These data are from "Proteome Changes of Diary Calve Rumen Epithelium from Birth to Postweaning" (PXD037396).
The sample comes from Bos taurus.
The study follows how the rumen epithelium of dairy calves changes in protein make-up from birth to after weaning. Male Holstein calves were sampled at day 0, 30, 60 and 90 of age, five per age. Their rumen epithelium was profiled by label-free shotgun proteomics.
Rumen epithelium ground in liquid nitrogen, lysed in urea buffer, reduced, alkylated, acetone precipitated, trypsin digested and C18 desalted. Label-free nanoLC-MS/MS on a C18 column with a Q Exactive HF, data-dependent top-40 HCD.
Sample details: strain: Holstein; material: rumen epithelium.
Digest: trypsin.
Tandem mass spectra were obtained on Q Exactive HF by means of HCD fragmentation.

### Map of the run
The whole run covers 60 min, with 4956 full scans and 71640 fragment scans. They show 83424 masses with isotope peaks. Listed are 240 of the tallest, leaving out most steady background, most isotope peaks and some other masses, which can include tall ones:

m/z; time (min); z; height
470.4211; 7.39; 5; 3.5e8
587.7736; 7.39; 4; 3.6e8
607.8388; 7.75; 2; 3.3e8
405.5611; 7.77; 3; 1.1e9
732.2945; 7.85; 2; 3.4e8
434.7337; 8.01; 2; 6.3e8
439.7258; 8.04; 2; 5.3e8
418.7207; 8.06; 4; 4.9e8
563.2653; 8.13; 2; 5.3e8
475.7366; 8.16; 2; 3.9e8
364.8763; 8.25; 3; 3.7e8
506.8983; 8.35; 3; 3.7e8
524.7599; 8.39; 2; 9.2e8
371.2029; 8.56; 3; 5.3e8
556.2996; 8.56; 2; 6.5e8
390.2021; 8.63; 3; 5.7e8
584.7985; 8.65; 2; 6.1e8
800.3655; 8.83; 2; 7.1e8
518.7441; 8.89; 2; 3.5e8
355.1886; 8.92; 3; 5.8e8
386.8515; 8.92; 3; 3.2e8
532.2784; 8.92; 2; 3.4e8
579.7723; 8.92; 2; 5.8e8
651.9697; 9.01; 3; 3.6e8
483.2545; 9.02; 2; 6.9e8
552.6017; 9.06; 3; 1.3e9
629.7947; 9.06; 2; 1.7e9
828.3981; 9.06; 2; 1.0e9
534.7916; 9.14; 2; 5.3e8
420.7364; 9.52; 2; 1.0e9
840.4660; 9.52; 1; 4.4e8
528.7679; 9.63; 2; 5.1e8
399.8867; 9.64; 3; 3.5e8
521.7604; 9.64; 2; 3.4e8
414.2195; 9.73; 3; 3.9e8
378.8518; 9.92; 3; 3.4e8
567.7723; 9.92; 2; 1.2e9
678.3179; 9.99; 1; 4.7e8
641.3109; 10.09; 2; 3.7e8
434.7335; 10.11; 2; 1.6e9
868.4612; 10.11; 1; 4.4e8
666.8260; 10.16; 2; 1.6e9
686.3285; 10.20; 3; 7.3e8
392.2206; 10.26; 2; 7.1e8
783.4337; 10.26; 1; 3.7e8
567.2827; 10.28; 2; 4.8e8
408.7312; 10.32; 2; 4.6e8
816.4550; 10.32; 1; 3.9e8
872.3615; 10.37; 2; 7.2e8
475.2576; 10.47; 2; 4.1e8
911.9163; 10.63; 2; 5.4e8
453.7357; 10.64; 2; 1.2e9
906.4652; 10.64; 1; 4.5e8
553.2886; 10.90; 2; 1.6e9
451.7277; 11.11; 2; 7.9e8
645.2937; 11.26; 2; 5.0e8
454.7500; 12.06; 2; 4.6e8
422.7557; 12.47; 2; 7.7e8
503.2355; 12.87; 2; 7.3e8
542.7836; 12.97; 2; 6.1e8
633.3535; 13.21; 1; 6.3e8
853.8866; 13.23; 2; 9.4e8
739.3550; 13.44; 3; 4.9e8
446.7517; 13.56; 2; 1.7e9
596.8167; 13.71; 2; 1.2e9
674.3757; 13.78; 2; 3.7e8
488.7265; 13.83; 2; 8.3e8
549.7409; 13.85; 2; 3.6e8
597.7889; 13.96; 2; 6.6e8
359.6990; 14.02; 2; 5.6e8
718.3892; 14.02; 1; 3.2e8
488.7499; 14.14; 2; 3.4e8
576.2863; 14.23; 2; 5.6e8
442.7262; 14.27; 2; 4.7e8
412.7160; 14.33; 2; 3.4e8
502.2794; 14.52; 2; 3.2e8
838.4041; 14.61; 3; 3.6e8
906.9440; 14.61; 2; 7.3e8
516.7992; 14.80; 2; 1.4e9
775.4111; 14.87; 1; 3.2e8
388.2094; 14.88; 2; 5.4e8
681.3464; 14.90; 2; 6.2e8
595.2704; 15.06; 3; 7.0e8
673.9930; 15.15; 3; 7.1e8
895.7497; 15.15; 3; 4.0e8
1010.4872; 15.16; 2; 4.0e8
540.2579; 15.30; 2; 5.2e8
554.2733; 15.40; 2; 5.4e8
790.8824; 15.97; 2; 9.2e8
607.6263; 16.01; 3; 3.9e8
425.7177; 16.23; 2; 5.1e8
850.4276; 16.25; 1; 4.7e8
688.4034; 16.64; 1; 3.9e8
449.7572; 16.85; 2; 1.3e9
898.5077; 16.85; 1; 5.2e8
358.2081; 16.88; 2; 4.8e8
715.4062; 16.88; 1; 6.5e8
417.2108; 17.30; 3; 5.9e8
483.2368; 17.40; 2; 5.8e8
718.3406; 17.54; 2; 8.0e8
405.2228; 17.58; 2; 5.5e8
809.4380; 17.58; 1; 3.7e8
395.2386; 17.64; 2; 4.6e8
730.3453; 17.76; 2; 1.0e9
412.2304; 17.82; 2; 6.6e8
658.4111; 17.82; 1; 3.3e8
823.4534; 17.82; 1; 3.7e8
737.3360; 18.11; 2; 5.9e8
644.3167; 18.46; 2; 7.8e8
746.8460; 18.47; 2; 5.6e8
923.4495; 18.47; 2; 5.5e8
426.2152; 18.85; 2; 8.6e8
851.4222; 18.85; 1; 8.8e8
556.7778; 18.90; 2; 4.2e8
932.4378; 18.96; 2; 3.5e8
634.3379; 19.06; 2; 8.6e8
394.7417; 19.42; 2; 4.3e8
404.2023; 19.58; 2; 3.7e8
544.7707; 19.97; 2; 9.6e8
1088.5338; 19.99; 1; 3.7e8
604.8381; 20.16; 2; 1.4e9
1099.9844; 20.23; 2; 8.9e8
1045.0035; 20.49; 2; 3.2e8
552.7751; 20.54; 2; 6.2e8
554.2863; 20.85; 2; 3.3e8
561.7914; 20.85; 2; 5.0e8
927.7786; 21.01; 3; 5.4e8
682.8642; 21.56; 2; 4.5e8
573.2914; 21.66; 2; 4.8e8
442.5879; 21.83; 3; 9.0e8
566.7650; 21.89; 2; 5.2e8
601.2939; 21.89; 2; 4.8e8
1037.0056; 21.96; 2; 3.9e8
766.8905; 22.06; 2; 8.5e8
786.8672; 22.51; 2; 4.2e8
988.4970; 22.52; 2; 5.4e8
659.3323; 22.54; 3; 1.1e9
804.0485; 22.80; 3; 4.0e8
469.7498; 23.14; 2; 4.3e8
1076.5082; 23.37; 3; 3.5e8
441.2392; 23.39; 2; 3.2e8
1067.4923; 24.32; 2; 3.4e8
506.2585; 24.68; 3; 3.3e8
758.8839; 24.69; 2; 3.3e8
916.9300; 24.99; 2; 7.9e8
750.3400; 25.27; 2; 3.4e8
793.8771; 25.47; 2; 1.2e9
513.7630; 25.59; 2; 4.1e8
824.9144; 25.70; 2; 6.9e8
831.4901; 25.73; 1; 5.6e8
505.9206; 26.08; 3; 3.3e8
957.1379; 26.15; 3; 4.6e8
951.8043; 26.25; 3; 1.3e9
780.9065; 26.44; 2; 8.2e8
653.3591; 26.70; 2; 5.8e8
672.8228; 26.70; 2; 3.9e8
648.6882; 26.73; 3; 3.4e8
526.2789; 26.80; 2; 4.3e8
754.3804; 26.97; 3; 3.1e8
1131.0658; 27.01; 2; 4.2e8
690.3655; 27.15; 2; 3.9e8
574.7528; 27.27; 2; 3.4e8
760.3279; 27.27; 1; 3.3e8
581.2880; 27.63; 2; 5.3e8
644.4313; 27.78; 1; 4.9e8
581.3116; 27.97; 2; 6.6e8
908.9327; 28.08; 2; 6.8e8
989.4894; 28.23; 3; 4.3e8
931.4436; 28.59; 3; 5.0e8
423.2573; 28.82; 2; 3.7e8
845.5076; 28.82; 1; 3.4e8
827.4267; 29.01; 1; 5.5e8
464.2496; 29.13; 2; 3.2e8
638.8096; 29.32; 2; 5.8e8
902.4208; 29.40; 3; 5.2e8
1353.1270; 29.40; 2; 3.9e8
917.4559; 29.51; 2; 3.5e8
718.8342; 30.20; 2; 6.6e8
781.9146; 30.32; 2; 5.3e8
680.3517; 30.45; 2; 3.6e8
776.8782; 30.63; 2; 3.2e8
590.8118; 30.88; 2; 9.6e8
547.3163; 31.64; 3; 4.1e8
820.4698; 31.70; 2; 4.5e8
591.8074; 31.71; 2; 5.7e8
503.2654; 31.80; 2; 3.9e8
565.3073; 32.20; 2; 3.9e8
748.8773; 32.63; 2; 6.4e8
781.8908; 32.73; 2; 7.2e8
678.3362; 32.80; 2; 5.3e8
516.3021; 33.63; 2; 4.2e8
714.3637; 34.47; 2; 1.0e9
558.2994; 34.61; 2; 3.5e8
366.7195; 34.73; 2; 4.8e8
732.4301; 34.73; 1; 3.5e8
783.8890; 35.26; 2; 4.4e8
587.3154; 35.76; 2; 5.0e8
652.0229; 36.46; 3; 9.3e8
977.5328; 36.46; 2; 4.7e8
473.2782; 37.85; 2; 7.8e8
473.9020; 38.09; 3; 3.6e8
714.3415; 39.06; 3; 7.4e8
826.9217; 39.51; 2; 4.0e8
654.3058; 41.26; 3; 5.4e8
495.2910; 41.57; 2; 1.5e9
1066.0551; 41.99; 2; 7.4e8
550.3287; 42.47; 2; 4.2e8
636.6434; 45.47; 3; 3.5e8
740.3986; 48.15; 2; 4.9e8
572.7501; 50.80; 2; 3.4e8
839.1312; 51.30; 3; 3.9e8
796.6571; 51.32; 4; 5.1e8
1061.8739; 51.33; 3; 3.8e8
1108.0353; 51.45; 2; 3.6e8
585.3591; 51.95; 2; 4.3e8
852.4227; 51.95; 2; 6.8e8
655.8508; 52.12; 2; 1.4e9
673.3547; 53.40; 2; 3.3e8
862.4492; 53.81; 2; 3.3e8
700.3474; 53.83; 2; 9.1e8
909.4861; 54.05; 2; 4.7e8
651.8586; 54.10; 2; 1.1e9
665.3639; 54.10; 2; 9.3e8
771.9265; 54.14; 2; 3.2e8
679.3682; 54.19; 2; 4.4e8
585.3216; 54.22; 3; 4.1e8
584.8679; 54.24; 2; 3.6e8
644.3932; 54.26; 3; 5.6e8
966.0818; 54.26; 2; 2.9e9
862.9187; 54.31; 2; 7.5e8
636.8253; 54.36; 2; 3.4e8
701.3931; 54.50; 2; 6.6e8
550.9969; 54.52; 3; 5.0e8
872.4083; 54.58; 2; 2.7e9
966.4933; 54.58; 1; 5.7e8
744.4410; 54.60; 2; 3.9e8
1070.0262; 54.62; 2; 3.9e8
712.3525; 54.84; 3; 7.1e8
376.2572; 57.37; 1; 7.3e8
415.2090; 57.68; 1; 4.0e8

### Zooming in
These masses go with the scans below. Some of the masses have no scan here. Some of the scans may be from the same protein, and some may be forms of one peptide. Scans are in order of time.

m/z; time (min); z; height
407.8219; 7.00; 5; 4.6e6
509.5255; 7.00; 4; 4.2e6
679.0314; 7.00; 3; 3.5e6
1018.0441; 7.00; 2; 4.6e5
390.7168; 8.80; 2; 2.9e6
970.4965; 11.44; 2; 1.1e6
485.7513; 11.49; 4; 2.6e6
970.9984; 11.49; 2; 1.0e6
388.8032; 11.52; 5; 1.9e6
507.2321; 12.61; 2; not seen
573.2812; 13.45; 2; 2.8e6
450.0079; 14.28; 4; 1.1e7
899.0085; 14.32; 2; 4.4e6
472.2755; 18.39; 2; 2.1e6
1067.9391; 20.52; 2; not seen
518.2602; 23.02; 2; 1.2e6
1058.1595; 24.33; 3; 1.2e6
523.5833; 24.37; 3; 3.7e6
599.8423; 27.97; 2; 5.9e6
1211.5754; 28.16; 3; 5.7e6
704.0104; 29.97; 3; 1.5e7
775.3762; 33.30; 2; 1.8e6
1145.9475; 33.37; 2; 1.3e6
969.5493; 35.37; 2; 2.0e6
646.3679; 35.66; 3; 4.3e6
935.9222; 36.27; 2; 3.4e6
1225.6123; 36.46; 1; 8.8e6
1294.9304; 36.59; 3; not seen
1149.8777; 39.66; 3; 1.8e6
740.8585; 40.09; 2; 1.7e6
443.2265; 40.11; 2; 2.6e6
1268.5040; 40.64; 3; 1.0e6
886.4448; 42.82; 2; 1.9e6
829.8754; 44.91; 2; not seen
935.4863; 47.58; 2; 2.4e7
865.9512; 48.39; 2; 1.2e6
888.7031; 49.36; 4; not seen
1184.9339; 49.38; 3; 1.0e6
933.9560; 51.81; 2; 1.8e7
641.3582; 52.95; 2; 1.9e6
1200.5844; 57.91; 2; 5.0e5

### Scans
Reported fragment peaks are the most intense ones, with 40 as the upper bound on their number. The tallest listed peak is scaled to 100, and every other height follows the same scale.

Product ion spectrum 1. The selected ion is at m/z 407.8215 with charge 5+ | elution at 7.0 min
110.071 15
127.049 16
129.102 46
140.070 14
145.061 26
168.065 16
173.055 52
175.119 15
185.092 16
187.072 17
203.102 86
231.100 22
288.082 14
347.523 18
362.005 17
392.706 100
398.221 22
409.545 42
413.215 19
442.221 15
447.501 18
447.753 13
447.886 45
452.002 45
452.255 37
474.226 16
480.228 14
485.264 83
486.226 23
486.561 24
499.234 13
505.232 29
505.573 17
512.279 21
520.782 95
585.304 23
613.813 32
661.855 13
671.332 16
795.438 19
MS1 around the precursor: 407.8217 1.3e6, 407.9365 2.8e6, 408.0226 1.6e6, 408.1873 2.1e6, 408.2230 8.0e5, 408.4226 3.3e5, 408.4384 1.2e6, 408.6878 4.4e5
Best match: TEPEKKPQSSKPSVVHEK
Probability: 90%
Protein: Calpastatin (Q9XSX1)
Fragment assignments:
110.071	Imm-H
129.102	y1-H2O
203.102	a2
231.100	b2
398.221	y7(2+)
413.215	y3
512.279	y4
661.855	y12(2+)
795.438	y7

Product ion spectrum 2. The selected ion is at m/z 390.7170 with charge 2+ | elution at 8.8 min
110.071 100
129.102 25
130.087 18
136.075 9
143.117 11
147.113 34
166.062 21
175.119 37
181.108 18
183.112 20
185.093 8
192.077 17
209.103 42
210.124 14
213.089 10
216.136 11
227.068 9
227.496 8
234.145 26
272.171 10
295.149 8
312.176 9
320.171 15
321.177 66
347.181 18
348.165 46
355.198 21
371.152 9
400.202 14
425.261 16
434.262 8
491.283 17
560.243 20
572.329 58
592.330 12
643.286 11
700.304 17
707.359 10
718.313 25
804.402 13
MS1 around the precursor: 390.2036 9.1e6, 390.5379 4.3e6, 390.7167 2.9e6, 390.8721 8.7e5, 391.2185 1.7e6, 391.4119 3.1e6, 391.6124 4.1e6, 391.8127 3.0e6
Best match: unassigned
Some peaks fit a peptide that may have been co-isolated: QVHPDTGISSK [z=3] - y1 147.113, y2 234.145, y3 321.177, y4 434.262, y5 491.283, y6 592.330, y7 707.359

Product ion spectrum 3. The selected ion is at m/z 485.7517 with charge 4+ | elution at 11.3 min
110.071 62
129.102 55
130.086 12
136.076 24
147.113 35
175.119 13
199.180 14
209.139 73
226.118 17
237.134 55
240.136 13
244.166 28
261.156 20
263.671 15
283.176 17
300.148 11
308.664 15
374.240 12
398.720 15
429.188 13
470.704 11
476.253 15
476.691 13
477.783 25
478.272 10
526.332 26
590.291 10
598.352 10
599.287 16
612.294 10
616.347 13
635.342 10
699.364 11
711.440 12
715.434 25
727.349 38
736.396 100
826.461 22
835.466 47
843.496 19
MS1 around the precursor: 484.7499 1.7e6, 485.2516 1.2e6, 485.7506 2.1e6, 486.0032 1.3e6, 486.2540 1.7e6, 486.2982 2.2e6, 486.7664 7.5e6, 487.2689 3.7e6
Best match: YQHLLDDNKEGTPGKPK
Probability: 90%
Protein: Calpastatin (Q9XSX1)
Fragment assignments:
110.071	Imm-H
129.102	y1-H2O
130.086	y1-NH3
136.076	Imm-Y
147.113	y1
244.166	y2
263.671	y5(2+)
283.176	PGK internal
429.188	b3
526.332	y5

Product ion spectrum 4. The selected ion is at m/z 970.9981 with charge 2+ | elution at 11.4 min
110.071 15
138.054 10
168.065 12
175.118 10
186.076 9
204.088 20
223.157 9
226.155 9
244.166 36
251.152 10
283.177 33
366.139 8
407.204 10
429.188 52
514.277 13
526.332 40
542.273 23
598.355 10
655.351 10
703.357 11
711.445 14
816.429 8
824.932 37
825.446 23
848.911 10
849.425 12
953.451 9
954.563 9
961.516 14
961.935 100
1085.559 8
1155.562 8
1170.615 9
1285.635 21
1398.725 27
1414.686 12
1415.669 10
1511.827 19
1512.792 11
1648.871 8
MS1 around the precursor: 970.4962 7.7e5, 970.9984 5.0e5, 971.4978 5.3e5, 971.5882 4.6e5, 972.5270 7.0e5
Best match: YQHLLDDNKEGTPGKPK as its M+1 isotope
Probability: 90%
Protein: Calpastatin (Q9XSX1)
Fragment assignments:
110.071	Imm-H
223.157	HL-CO internal
226.155	y2-H2O
244.166	y2
251.152	HL internal
283.177	PGK internal
429.188	b3
514.277	a4
526.332	y5
542.273	b4
655.351	b5
816.429	y15-NH3(2+)
824.932	y15(2+)
848.911	b15(2+)
1170.615	y11
1285.635	y12
1398.725	y13
1414.686	b12
1511.827	y14
1648.871	y15

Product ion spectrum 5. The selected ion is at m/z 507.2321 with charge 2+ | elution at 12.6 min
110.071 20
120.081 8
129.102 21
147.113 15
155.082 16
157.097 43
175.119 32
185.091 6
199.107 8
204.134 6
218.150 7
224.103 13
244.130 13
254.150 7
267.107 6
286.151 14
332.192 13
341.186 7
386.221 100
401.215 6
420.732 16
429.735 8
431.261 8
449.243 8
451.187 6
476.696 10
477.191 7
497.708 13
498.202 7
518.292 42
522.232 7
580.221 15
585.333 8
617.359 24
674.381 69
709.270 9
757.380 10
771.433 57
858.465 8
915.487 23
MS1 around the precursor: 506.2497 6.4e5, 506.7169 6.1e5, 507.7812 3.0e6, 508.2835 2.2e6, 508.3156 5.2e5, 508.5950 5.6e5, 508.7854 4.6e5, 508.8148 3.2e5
Best match: [+42.0106]-SHHWGYGK
Probability: 90%
Protein: Carbonic anhydrase 2 (CA2, P00921)
Fragment assignments:
110.071	Imm-H
129.102	y1-H2O
147.113	y1
204.134	y2
267.107	b2
Probable second peptide in the scan: VGSPGVSVNAK [z=2] - b2 157.097, y2 218.150, b3 244.130, y3 332.192, y4 431.261, y5 518.292, y6 617.359, y7 674.381, y8 771.433, y9 858.465, y10 915.487

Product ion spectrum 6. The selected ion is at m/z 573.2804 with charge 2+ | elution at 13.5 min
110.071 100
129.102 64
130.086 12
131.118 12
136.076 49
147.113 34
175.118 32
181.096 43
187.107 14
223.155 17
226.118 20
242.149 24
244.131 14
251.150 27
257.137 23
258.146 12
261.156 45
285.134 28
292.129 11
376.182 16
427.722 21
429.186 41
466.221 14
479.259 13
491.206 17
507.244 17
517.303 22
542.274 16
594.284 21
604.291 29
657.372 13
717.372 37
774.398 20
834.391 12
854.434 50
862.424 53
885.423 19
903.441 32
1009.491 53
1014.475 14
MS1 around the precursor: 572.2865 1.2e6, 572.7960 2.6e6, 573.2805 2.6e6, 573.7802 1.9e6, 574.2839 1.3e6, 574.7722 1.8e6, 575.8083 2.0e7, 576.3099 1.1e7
Best match: YQHLLDDNK
Probability: 99%
Protein: Calpastatin (Q9XSX1)
Fragment assignments:
110.071	Imm-H
129.102	y1-H2O
130.086	y1-NH3
136.076	Imm-Y
147.113	y1
223.155	HL-CO internal
244.131	y2-NH3
251.150	HL internal
261.156	y2
292.129	b2
376.182	y3
427.722	y7(2+)
429.186	b3
479.259	HLLD internal
491.206	y4
542.274	b4
604.291	y5
717.372	y6
854.434	y7

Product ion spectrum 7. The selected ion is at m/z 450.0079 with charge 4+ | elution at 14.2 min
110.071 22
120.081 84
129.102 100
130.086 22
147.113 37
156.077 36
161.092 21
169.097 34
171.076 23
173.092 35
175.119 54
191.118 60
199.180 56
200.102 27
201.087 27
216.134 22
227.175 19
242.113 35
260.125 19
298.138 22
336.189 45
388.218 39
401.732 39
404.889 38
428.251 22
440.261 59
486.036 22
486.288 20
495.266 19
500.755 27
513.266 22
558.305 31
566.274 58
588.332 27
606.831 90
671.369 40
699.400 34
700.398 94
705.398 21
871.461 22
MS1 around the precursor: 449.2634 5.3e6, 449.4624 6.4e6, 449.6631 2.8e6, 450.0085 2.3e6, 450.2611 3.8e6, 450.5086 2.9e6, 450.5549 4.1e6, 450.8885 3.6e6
Best match: LLTSAVPAESKPSKPSGK
Probability: 90%
Protein: Calpastatin (Q9XSX1)
Fragment assignments:
129.102	y1-H2O
130.086	y1-NH3
147.113	y1
199.180	a2
227.175	b2
242.113	PSG internal
260.125	TSA internal
298.138	PAE internal
388.218	y4
404.889	y12(3+)
486.288	b5
513.266	PAESK internal
558.305	y11(2+)
606.831	y12(2+)
700.398	y7
705.398	b14(2+)

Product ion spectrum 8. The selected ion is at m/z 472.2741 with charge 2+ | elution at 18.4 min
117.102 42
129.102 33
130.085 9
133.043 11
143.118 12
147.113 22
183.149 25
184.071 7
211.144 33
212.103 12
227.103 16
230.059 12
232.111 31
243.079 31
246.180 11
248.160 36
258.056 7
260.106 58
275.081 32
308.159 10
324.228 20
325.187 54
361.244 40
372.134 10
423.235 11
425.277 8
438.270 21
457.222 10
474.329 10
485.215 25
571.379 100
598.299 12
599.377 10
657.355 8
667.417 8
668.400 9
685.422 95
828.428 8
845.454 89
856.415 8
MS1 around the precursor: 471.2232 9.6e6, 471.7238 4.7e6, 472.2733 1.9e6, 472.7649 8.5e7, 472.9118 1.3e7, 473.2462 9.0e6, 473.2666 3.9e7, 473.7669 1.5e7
Best match: KDTPLIEK
Probability: 90%
Protein: Broad substrate specificity ATP-binding cassette transporter ABCG2 (ABCG2, Q4GZT4)
Fragment assignments:
129.102	y1-H2O
130.085	y1-NH3
147.113	y1
227.103	b2-NH3
599.377	y5
668.400	b6

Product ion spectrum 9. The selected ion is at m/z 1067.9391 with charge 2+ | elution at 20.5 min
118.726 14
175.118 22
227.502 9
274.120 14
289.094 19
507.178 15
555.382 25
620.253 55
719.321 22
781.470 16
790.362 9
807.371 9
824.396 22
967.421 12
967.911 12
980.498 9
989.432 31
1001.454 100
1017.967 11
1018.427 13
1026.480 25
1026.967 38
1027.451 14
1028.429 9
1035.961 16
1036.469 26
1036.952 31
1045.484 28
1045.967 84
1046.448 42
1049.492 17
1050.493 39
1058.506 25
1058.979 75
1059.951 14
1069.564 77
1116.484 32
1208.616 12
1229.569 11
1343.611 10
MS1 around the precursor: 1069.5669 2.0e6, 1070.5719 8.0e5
Best match: LC[+57.0215]QC[+57.0215]N[+0.9840]DNIDPNAVGNC[+57.0215]NR
Probability: 65%
Could also be: LC[+57.0215]QC[+57.0215]NDNIDPNAVGNC[+57.0215]NR as its M+1 isotope (15%); LC[+57.0215]Q[+0.9840]C[+57.0215]NDNIDPNAVGNC[+57.0215]NR (15%)
Protein: Laminin subunit gamma-1 (LAMC1, F1MD77)
Fragment assignments for the leading candidate:
175.118	y1
274.120	b2
620.253	y5
719.321	y6
790.362	y7
1001.454	y9
1116.484	y10
1229.569	y11
1343.611	y12

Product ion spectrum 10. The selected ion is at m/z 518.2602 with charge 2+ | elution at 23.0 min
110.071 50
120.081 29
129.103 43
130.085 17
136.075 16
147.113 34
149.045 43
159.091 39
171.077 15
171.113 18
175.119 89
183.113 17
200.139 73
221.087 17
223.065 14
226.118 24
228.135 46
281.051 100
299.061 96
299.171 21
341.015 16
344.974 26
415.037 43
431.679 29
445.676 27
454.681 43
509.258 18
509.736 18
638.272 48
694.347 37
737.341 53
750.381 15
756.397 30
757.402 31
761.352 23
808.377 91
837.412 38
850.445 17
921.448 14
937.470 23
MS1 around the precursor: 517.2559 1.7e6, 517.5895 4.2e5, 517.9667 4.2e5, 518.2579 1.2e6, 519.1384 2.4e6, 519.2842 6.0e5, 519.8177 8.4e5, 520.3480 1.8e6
Best match: NLAVAMC[+57.0215]TR
Probability: 99%
Protein: Proteasome assembly chaperone 4 (PSMG4, F1MDD0)
Fragment assignments:
175.119	y1
200.139	a2
228.135	b2
299.171	b3
509.258	p-H2O(2+)
509.736	p-NH3(2+)
638.272	y5
737.341	y6
808.377	y7
921.448	y8

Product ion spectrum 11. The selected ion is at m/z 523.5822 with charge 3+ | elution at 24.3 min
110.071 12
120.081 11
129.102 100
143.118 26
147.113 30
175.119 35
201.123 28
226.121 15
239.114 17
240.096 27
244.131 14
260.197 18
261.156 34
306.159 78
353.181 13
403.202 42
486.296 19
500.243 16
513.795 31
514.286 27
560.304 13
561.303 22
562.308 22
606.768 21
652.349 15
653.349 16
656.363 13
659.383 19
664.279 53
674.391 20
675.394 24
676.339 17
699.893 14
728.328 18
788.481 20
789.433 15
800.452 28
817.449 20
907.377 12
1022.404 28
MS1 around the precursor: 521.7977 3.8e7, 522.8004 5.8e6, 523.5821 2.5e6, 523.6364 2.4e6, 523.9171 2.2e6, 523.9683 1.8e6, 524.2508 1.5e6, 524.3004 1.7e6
Best match: LKDYEDLRDDMR
Probability: 99%
Protein: Laminin subunit gamma-1 (LAMC1, F1MD77)
Fragment assignments:
175.119	y1
306.159	y2
403.202	y6(2+)
500.243	DLRD internal
606.768	y9(2+)
664.279	y10(2+)
728.328	y11(2+)

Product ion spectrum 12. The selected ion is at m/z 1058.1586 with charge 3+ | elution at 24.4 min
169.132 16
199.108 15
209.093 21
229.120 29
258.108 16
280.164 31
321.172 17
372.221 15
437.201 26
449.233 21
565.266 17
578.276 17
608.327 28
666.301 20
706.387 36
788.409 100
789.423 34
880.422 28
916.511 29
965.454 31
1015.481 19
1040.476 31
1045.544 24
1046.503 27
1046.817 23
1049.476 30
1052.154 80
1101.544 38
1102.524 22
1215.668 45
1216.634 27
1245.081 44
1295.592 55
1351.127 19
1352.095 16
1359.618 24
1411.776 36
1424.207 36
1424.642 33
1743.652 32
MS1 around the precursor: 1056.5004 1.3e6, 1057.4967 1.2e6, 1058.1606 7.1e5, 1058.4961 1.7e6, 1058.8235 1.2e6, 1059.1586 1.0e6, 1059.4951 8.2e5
Best match: EPVEQTGDDERTDC[+57.0215]EPVGLEKPIEQSSK
Probability: 90%
Protein: Scaffold attachment factor B2 (SAFB2, A0AAA9S1Z4)
Fragment assignments:
199.108	a2
209.093	b2-H2O
258.108	EQ internal
321.172	y3
437.201	b4-H2O
449.233	y4
565.266	b5-H2O
578.276	y5
608.327	y11(2+)
666.301	b6-H2O
706.387	y13(2+)
788.409	y7
916.511	y8
1045.544	y9
1052.154	p-H2O(3+)
1101.544	y19(2+)
1215.668	y11
1245.081	y22(2+)
1295.592	y23(2+)
1351.127	y24-NH3(2+)
1359.618	y24(2+)
1411.776	y13
1743.652	b15-H2O

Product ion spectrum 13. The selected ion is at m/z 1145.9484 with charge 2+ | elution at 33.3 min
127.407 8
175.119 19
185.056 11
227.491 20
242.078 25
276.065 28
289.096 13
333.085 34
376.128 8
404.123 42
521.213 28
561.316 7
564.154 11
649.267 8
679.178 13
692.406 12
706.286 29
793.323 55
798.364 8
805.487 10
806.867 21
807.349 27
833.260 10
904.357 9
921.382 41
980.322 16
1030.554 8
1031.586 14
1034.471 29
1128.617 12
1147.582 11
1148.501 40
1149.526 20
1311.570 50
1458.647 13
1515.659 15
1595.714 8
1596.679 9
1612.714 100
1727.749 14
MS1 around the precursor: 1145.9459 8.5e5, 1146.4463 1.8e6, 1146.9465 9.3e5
Best match: DC[+57.0215]GAC[+57.0215]DPGFYNLQSGQGC[+57.0215]ER
Probability: 99%
Protein: Laminin subunit gamma-1 (LAMC1, F1MD77)
Fragment assignments:
175.119	y1
276.065	b2
289.096	C[+57.0215]GA internal
333.085	b3
376.128	a4
404.123	b4
521.213	y4
564.154	b5
649.267	y5
679.178	b6
706.286	y6
793.323	y7
806.867	y14(2+)
833.260	b8
904.357	y8-NH3
921.382	y8
980.322	b9
1034.471	y9
1148.501	y10
1311.570	y11
1458.647	y12
1515.659	y13
1612.714	y14
1727.749	y15

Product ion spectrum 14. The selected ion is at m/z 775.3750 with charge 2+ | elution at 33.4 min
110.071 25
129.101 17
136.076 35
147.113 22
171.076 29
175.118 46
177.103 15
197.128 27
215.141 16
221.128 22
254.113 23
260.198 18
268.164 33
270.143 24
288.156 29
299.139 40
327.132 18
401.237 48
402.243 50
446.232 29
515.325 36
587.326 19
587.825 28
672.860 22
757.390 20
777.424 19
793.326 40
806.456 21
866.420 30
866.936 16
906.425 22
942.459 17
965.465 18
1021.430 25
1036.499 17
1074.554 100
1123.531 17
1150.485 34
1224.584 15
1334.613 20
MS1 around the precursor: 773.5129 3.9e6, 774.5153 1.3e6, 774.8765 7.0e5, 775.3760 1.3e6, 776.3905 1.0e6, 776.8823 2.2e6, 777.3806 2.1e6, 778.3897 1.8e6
Best match: ITALEDISTEDADR as its M+1 isotope
Probability: 90%
Fragment assignments:
175.118	y1
197.128	b2-H2O
215.141	b2
268.164	b3-H2O
793.326	y7
906.425	y8
1021.430	y9
1150.485	y10
1334.613	y12

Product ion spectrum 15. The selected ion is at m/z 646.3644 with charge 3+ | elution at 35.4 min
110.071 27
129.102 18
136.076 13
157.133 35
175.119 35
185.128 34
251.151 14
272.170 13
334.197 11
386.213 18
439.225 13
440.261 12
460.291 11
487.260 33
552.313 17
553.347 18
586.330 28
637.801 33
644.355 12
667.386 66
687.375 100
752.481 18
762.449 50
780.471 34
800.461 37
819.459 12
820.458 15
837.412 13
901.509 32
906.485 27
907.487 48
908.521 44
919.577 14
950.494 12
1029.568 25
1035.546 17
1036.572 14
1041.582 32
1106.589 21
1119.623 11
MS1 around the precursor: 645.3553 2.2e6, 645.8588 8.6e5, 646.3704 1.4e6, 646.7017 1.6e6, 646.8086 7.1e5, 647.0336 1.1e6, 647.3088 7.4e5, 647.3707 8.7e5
Best match: SRPVINIQQTITVTPNR
Probability: 99%
Protein: Integrin alpha-6 (ITGA6, A0AAA9SAT9)
Fragment assignments:
175.119	y1
334.197	b6(2+)
386.213	y3
440.261	b4
487.260	y4
553.347	b5
586.330	y5
667.386	b6
687.375	y6
752.481	a7
780.471	b7
800.461	y7
901.509	y8
908.521	b8
1029.568	y9
1119.623	b10-H2O

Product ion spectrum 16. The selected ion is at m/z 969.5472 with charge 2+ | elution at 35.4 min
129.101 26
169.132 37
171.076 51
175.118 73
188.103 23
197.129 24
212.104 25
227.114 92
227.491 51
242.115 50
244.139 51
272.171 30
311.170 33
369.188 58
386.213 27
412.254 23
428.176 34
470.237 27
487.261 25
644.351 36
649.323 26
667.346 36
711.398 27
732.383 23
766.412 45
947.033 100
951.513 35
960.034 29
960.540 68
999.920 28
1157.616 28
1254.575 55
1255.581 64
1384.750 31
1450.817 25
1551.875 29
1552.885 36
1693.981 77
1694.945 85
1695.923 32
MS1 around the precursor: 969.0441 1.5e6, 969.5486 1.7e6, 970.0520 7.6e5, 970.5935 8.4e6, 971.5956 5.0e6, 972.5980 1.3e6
Best match: SRPVINIQQTITVTPNR as its M+1 isotope
Probability: 90%
Protein: Integrin alpha-6 (ITGA6, A0AAA9SAT9)
Fragment assignments:
175.118	y1
227.114	b2-NH3
244.139	b2
369.188	y3-NH3
386.213	y3
470.237	y4-NH3
487.261	y4
960.034	p-H2O(2+)
960.540	p-NH3(2+)
1157.616	y10
1384.750	y12
1551.875	b14
1552.885	b14 M+1

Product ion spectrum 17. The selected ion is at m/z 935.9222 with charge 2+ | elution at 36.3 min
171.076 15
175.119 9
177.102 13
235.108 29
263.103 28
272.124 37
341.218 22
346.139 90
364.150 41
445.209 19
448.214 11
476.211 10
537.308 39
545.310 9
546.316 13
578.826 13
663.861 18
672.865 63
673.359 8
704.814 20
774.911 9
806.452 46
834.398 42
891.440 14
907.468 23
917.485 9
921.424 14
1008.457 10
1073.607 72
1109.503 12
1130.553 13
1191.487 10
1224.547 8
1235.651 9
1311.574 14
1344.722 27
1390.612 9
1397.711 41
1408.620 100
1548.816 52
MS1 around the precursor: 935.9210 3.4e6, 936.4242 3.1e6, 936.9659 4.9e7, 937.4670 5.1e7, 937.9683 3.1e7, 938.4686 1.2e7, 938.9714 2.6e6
Best match: DFTVPSDTSSPQFEDAK
Probability: 99%
Protein: Calpastatin (Q9XSX1)
Fragment assignments:
235.108	a2
263.103	b2
272.124	SSP internal
346.139	b3-H2O
364.150	b3
445.209	b4-H2O
704.814	y13(2+)
834.398	y7
921.424	y8
1008.457	y9
1109.503	y10
1224.547	y11
1311.574	y12
1390.612	y13-H2O
1408.620	y13

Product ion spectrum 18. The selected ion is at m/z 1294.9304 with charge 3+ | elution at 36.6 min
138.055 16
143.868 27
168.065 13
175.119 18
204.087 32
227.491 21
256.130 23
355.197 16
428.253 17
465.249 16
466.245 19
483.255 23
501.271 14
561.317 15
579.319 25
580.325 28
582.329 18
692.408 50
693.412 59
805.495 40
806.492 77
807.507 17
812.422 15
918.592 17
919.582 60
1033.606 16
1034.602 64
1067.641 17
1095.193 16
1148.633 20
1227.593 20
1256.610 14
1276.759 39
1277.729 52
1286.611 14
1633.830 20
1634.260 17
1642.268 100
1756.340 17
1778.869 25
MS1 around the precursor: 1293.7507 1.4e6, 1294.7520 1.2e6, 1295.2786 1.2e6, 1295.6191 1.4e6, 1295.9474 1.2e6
Best match: ATTVAGVPC[+57.0215]QEWAAQEPHHHSIFTPETNPQSGLER
Probability: 60%
Protein: a variant or close relative of Plasminogen (PLG, P06868), if the peptide is right
Fragment assignments:
175.119	y1
256.130	b3-H2O
355.197	b4-H2O
483.255	b6-H2O
501.271	b6
582.329	b7-H2O
1227.593	y11
1256.610	y22(2+)
1642.268	y28(2+)

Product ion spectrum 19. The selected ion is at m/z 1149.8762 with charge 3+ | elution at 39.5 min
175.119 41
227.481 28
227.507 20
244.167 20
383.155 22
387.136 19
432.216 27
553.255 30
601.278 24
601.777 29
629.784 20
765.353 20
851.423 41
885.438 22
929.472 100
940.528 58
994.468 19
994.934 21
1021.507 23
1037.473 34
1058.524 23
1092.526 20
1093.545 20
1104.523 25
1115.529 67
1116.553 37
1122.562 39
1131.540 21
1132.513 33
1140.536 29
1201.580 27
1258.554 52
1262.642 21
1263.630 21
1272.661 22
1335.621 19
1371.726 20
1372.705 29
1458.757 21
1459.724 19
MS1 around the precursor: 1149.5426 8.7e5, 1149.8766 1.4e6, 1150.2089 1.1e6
Best match: SATVKPGAVGAGEFVSPC[+57.0215]ESGDN[+0.9840]LGEPSALEEQR as its M+1 isotope
Probability: 30%
Could also be: SATVKPGAVGAGEFVSPC[+57.0215]ESGDNLGEPSALEEQR as its M+2 isotope (30%)
Protein: TP53-binding protein 1 (TP53BP1, E1BDS6), if the peptide is right
Fragment assignments for the leading candidate:
175.119	y1
387.136	PC[+57.0215]E internal
432.216	y3
929.472	y8
994.934	y18(2+)
1058.524	y9
1115.529	y10
1272.661	b14
1371.726	b15
1458.757	b16

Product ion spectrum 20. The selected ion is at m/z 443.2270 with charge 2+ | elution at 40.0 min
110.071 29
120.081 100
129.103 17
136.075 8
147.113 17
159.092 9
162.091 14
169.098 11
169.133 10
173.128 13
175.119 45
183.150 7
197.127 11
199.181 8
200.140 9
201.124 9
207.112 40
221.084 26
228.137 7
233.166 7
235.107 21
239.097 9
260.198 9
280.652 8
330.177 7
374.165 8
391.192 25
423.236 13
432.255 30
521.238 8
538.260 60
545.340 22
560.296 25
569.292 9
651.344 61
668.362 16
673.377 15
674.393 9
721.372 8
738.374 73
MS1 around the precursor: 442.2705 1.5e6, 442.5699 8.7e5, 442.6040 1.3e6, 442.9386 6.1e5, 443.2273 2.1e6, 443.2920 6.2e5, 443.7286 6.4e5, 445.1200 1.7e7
Best match: FSLFSER
Probability: 99%
Protein: Integrin alpha-6 (ITGA6, A0AAA9SAT9)
Fragment assignments:
120.081	Imm-F
173.128	SL-CO internal
175.119	y1
201.124	SL internal
207.112	a2
235.107	b2
330.177	b3-H2O
374.165	y3-NH3
391.192	y3
521.238	y4-NH3
538.260	y4
651.344	y5
738.374	y6

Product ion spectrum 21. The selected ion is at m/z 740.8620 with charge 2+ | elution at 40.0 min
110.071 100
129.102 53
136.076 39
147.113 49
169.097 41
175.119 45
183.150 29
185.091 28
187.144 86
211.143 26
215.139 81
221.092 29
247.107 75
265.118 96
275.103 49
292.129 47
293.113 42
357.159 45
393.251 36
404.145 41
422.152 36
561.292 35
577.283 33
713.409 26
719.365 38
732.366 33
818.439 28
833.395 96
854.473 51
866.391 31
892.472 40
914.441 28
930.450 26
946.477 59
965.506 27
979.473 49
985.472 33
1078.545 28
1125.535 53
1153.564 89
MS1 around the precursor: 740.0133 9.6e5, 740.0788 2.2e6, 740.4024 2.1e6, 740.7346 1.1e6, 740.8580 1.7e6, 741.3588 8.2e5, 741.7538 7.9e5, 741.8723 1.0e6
Best match: EYELLSDELNQK
Probability: 90%
Protein: Kinesin-like protein (KIF5B, A0A3Q1MXL6)
Fragment assignments:
129.102	y1-H2O
136.076	Imm-Y
147.113	y1
265.118	a2
275.103	b2-H2O
293.113	b2
404.145	b3-H2O
422.152	b3
833.395	y7
946.477	y8

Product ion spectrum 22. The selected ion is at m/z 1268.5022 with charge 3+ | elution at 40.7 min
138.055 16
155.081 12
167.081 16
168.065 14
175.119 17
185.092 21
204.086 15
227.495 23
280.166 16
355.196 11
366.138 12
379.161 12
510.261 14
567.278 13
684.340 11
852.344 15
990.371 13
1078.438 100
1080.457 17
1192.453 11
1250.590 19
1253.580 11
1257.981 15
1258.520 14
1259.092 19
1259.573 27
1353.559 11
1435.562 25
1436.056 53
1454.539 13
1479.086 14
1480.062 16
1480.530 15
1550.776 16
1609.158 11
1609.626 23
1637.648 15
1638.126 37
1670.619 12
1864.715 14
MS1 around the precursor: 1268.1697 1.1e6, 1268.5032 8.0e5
Best match: ETPSLGPYSPC[+57.0215]VLC[+57.0215]TC[+57.0215]N[+0.9840]GHSETC[+57.0215]DPESGVC[+57.0215]NC[+57.0215]R as its M+2 isotope
Probability: 90%
Protein: Laminin subunit gamma-1 (LAMC1, F1MD77)
Fragment assignments:
175.119	y1
355.196	PSLG internal
510.261	b5-H2O
567.278	b6-H2O
852.344	y7
990.371	y17(2+)
1078.438	y9
1353.559	b24-H2O(2+)
1435.562	y24(2+)
1436.056	y24(2+) M+1
1454.539	y12
1637.648	y28(2+)
1670.619	y14
1864.715	y16

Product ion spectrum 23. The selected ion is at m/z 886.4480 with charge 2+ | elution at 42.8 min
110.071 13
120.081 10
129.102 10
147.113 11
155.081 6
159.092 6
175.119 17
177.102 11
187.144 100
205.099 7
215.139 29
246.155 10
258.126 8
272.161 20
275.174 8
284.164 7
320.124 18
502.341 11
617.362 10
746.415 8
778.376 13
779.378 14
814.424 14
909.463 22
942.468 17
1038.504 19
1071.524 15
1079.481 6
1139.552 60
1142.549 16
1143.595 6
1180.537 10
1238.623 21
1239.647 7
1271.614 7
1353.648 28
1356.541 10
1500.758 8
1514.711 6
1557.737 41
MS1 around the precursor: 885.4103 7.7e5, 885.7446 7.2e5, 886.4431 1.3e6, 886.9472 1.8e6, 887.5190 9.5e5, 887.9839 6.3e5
Best match: TIGFDVTEYEDNLKK
Probability: 75%
Fragment assignments:
120.081	Imm-F
129.102	y1-H2O
147.113	y1
187.144	a2
215.139	b2
272.161	b3
320.124	GFD internal
502.341	y4
617.362	y5
746.415	y6
779.378	y13(2+)
909.463	y7
1038.504	y8
1139.552	y9
1238.623	y10
1353.648	y11
1557.737	y13

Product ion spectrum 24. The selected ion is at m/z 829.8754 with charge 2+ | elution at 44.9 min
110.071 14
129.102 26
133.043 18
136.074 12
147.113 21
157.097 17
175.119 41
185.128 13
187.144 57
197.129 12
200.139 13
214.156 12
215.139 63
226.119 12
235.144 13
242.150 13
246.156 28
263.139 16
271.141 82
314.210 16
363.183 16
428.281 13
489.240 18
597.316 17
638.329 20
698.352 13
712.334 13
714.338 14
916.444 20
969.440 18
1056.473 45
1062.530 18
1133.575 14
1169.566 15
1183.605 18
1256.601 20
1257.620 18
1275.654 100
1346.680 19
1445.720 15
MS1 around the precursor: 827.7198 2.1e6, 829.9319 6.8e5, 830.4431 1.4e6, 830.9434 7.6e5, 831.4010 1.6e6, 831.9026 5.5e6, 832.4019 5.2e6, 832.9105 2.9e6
Best match: ELC[+57.0215]SLSQEDFFQR
Probability: 99%
Protein: GA-binding protein alpha chain (GABPA, Q0VC98)
Fragment assignments:
133.043	Imm-C(cam)
175.119	y1
215.139	a2
597.316	y4
712.334	y5
969.440	y7
1056.473	y8
1169.566	y9
1256.601	y10

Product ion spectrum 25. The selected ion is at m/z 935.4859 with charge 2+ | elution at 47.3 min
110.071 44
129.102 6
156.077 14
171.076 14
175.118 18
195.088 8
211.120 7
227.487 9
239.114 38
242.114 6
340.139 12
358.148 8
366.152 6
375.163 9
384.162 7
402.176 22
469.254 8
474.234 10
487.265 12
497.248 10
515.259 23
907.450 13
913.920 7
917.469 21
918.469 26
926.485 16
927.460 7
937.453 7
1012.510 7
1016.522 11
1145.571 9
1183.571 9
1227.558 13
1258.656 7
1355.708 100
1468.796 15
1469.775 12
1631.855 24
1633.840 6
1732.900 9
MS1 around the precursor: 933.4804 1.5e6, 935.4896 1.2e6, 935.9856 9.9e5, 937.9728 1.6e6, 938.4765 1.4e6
Best match: HTYLPLEVC[+57.0215]NIVAGQR
Probability: 99%
Protein: Protein argonaute-2 (AGO2, Q6QME8) (or a close relative)
Fragment assignments:
110.071	Imm-H
175.118	y1
211.120	a2
239.114	b2
384.162	b3-H2O
402.176	b3
487.265	a4
497.248	b4-H2O
515.259	b4
926.485	p-H2O(2+)
1016.522	y9
1145.571	y10
1258.656	y11
1355.708	y12
1468.796	y13
1631.855	y14
1732.900	y15

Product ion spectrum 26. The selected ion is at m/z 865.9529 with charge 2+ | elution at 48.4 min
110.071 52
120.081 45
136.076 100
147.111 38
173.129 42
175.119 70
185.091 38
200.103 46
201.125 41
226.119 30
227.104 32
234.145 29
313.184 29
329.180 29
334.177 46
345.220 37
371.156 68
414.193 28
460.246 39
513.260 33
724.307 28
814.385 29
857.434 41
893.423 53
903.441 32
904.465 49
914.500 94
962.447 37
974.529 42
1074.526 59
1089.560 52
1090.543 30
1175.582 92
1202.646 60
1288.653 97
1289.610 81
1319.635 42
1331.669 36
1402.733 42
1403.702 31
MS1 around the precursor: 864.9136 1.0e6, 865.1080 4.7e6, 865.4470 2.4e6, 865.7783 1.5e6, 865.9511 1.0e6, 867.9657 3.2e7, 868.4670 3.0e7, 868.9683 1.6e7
Best match: SLQAELDEVNKELSR
Probability: 99%
Protein: Occludin (OCLN, A2VE81)
Fragment assignments:
173.129	a2
175.119	y1
201.125	b2
329.180	b3
857.434	p-NH3(2+)
974.529	y8
1089.560	y9
1202.646	y10
1331.669	y11
1402.733	y12

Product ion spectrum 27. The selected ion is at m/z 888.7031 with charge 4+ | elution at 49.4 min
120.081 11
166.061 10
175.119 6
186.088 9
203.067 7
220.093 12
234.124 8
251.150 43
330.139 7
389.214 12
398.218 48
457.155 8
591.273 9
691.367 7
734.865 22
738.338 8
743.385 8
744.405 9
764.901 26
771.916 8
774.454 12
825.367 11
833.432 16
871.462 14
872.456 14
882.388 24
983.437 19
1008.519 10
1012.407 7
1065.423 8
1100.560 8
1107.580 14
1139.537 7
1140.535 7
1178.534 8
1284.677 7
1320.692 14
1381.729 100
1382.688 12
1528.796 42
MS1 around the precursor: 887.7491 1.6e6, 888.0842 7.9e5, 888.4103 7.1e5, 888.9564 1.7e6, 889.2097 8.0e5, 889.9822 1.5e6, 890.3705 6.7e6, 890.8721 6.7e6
Best match: ANLEAFAVDKDITITNDKPAATIGVTGSFTDAER
Probability: 60%
Protein: Kinesin-like protein (KIF5B, A0A3Q1MXL6), if the peptide is right
Fragment assignments:
120.081	Imm-F
175.119	y1
186.088	b2
591.273	y5
738.338	y6
825.367	y7
882.388	y8
983.437	y9
1139.537	y11
1140.535	y11 M+1

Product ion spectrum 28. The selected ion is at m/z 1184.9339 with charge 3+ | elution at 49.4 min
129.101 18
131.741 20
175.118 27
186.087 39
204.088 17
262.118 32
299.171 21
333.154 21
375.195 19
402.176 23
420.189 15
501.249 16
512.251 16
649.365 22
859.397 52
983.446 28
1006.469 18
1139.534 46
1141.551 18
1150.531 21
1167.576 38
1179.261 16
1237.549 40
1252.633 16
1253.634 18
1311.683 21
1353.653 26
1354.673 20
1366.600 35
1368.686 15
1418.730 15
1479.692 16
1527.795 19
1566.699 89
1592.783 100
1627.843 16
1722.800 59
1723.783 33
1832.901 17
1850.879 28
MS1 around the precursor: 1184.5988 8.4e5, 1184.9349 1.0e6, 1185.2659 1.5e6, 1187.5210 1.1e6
Best match: ANLEAFAVDKDITITNDKPAATIGVTGSFTDAER as its M+1 isotope
Probability: 80%
Could also be: ANLEAFAVDKDITITN[+0.9840]DKPAATIGVTGSFTDAER (10%)
Protein: Kinesin-like protein (KIF5B, A0A3Q1MXL6)
Fragment assignments for the leading candidate:
175.118	y1
186.087	b2
299.171	b3
375.195	y3
983.446	y9
1139.534	y11
1252.633	y12
1253.634	y12 M+1
1353.653	y13
1368.686	y26(2+)
1592.783	y16

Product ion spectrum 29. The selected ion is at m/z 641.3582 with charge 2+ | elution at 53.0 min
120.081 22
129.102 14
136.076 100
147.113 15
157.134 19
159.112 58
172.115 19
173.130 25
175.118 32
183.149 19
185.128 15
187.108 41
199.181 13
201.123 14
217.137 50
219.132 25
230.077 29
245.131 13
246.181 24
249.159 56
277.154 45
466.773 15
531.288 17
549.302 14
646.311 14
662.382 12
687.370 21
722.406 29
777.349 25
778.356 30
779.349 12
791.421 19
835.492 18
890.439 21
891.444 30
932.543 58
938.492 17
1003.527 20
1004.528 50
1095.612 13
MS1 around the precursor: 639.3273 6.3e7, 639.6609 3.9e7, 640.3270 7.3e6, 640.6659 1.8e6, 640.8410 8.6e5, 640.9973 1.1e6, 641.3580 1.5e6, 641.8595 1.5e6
Best match: SVYPLTFIDVK
Probability: 99%
Protein: Beta-galactosidase (GLB1, Q58D55)
Fragment assignments:
120.081	Imm-F
129.102	y1-H2O
136.076	Imm-Y
147.113	y1
159.112	a2
187.108	b2
246.181	y2
466.773	y8(2+)
687.370	PLTFID internal
722.406	y6
835.492	y7
932.543	y8
1095.612	y9

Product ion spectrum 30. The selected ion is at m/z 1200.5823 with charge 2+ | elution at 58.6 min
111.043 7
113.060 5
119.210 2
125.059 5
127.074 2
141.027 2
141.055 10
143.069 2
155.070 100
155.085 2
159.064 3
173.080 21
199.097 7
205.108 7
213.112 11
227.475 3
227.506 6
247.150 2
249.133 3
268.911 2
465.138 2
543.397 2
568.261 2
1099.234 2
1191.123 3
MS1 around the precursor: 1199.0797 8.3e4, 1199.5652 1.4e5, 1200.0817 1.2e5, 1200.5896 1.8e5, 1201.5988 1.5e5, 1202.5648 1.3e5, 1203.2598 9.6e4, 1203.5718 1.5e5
Best match: no peptide assigned

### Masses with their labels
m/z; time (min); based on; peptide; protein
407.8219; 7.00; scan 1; TEPEKKPQSSKPSVVHEK; Calpastatin (Q9XSX1)
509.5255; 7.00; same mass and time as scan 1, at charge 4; TEPEKKPQSSKPSVVHEK; Calpastatin (Q9XSX1)
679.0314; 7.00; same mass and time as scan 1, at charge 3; TEPEKKPQSSKPSVVHEK; Calpastatin (Q9XSX1)
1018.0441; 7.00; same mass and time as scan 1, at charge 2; TEPEKKPQSSKPSVVHEK; Calpastatin (Q9XSX1)
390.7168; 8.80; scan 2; not assigned; -
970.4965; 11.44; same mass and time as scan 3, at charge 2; YQHLLDDNKEGTPGKPK; Calpastatin (Q9XSX1)
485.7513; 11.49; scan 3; YQHLLDDNKEGTPGKPK; Calpastatin (Q9XSX1)
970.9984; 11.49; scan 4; YQHLLDDNKEGTPGKPK as its M+1 isotope; Calpastatin (Q9XSX1)
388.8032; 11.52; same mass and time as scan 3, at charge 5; YQHLLDDNKEGTPGKPK; Calpastatin (Q9XSX1)
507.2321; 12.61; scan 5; [+42.0106]-SHHWGYGK; CA2
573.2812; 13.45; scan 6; YQHLLDDNK; Calpastatin (Q9XSX1)
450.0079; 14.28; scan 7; LLTSAVPAESKPSKPSGK; Calpastatin (Q9XSX1)
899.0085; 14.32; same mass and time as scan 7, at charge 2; LLTSAVPAESKPSKPSGK; Calpastatin (Q9XSX1)
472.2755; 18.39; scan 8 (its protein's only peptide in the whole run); KDTPLIEK; ABCG2 (rests on one peptide)
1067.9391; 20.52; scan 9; LC[+57.0215]QC[+57.0215]N[+0.9840]DNIDPNAVGNC[+57.0215]NR (modification uncertain); LAMC1
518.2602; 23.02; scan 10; NLAVAMC[+57.0215]TR; PSMG4
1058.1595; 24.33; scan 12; EPVEQTGDDERTDC[+57.0215]EPVGLEKPIEQSSK; SAFB2
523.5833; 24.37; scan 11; LKDYEDLRDDMR; LAMC1
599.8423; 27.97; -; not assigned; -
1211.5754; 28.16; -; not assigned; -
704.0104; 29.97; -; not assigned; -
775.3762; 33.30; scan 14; ITALEDISTEDADR as its M+1 isotope; -
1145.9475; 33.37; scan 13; DC[+57.0215]GAC[+57.0215]DPGFYNLQSGQGC[+57.0215]ER; LAMC1
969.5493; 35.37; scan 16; SRPVINIQQTITVTPNR as its M+1 isotope; ITGA6
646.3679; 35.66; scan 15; SRPVINIQQTITVTPNR; ITGA6
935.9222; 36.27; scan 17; DFTVPSDTSSPQFEDAK; Calpastatin (Q9XSX1)
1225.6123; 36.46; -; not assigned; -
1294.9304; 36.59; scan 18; ATTVAGVPC[+57.0215]QEWAAQEPHHHSIFTPETNPQSGLER (uncertain); a variant or close relative of PLG, if the peptide is right
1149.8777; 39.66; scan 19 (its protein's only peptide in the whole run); SATVKPGAVGAGEFVSPC[+57.0215]ESGDN[+0.9840]LGEPSALEEQR as its M+1 isotope (only a guess); TP53BP1, if the peptide is right (rests on one peptide)
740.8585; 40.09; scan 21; EYELLSDELNQK; KIF5B
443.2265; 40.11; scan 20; FSLFSER; ITGA6
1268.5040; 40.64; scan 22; ETPSLGPYSPC[+57.0215]VLC[+57.0215]TC[+57.0215]N[+0.9840]GHSETC[+57.0215]DPESGVC[+57.0215]NC[+57.0215]R as its M+2 isotope; LAMC1
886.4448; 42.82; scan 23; TIGFDVTEYEDNLKK (uncertain); -
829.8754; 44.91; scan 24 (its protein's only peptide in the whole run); ELC[+57.0215]SLSQEDFFQR; GABPA (rests on one peptide)
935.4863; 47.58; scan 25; HTYLPLEVC[+57.0215]NIVAGQR; AGO2 (or a close relative)
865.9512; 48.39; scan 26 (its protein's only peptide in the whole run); SLQAELDEVNKELSR; OCLN (rests on one peptide)
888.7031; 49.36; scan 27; ANLEAFAVDKDITITNDKPAATIGVTGSFTDAER (uncertain); KIF5B, if the peptide is right
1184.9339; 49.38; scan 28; ANLEAFAVDKDITITNDKPAATIGVTGSFTDAER as its M+1 isotope (uncertain); KIF5B
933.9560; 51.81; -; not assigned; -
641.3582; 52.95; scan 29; SVYPLTFIDVK; GLB1
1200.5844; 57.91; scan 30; not assigned; -

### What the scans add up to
- Scans 1, 3, 4, 6, 7 and 17: 5 peptides of Calpastatin (Q9XSX1). These scans cover residues 101-118, 203-220, 589-605 and 690-706 of its 786 residues.
- Scans 9, 11, 13 and 22: 4 peptides of Laminin subunit gamma-1 (LAMC1, F1MD77). These scans cover residues 710-742, 826-843, 914-933 and 1303-1314 of its 1608 residues.
- Scans 15, 16 and 20: 2 peptides of Integrin alpha-6 (ITGA6, A0AAA9SAT9). These scans cover residues 464-480 and 915-921 of its 1073 residues.
- Scans 21 and 28: 2 peptides of Kinesin-like protein (KIF5B, A0A3Q1MXL6). These scans cover residues 412-445 and 542-553 of its 990 residues. Scan 27 may belong here too.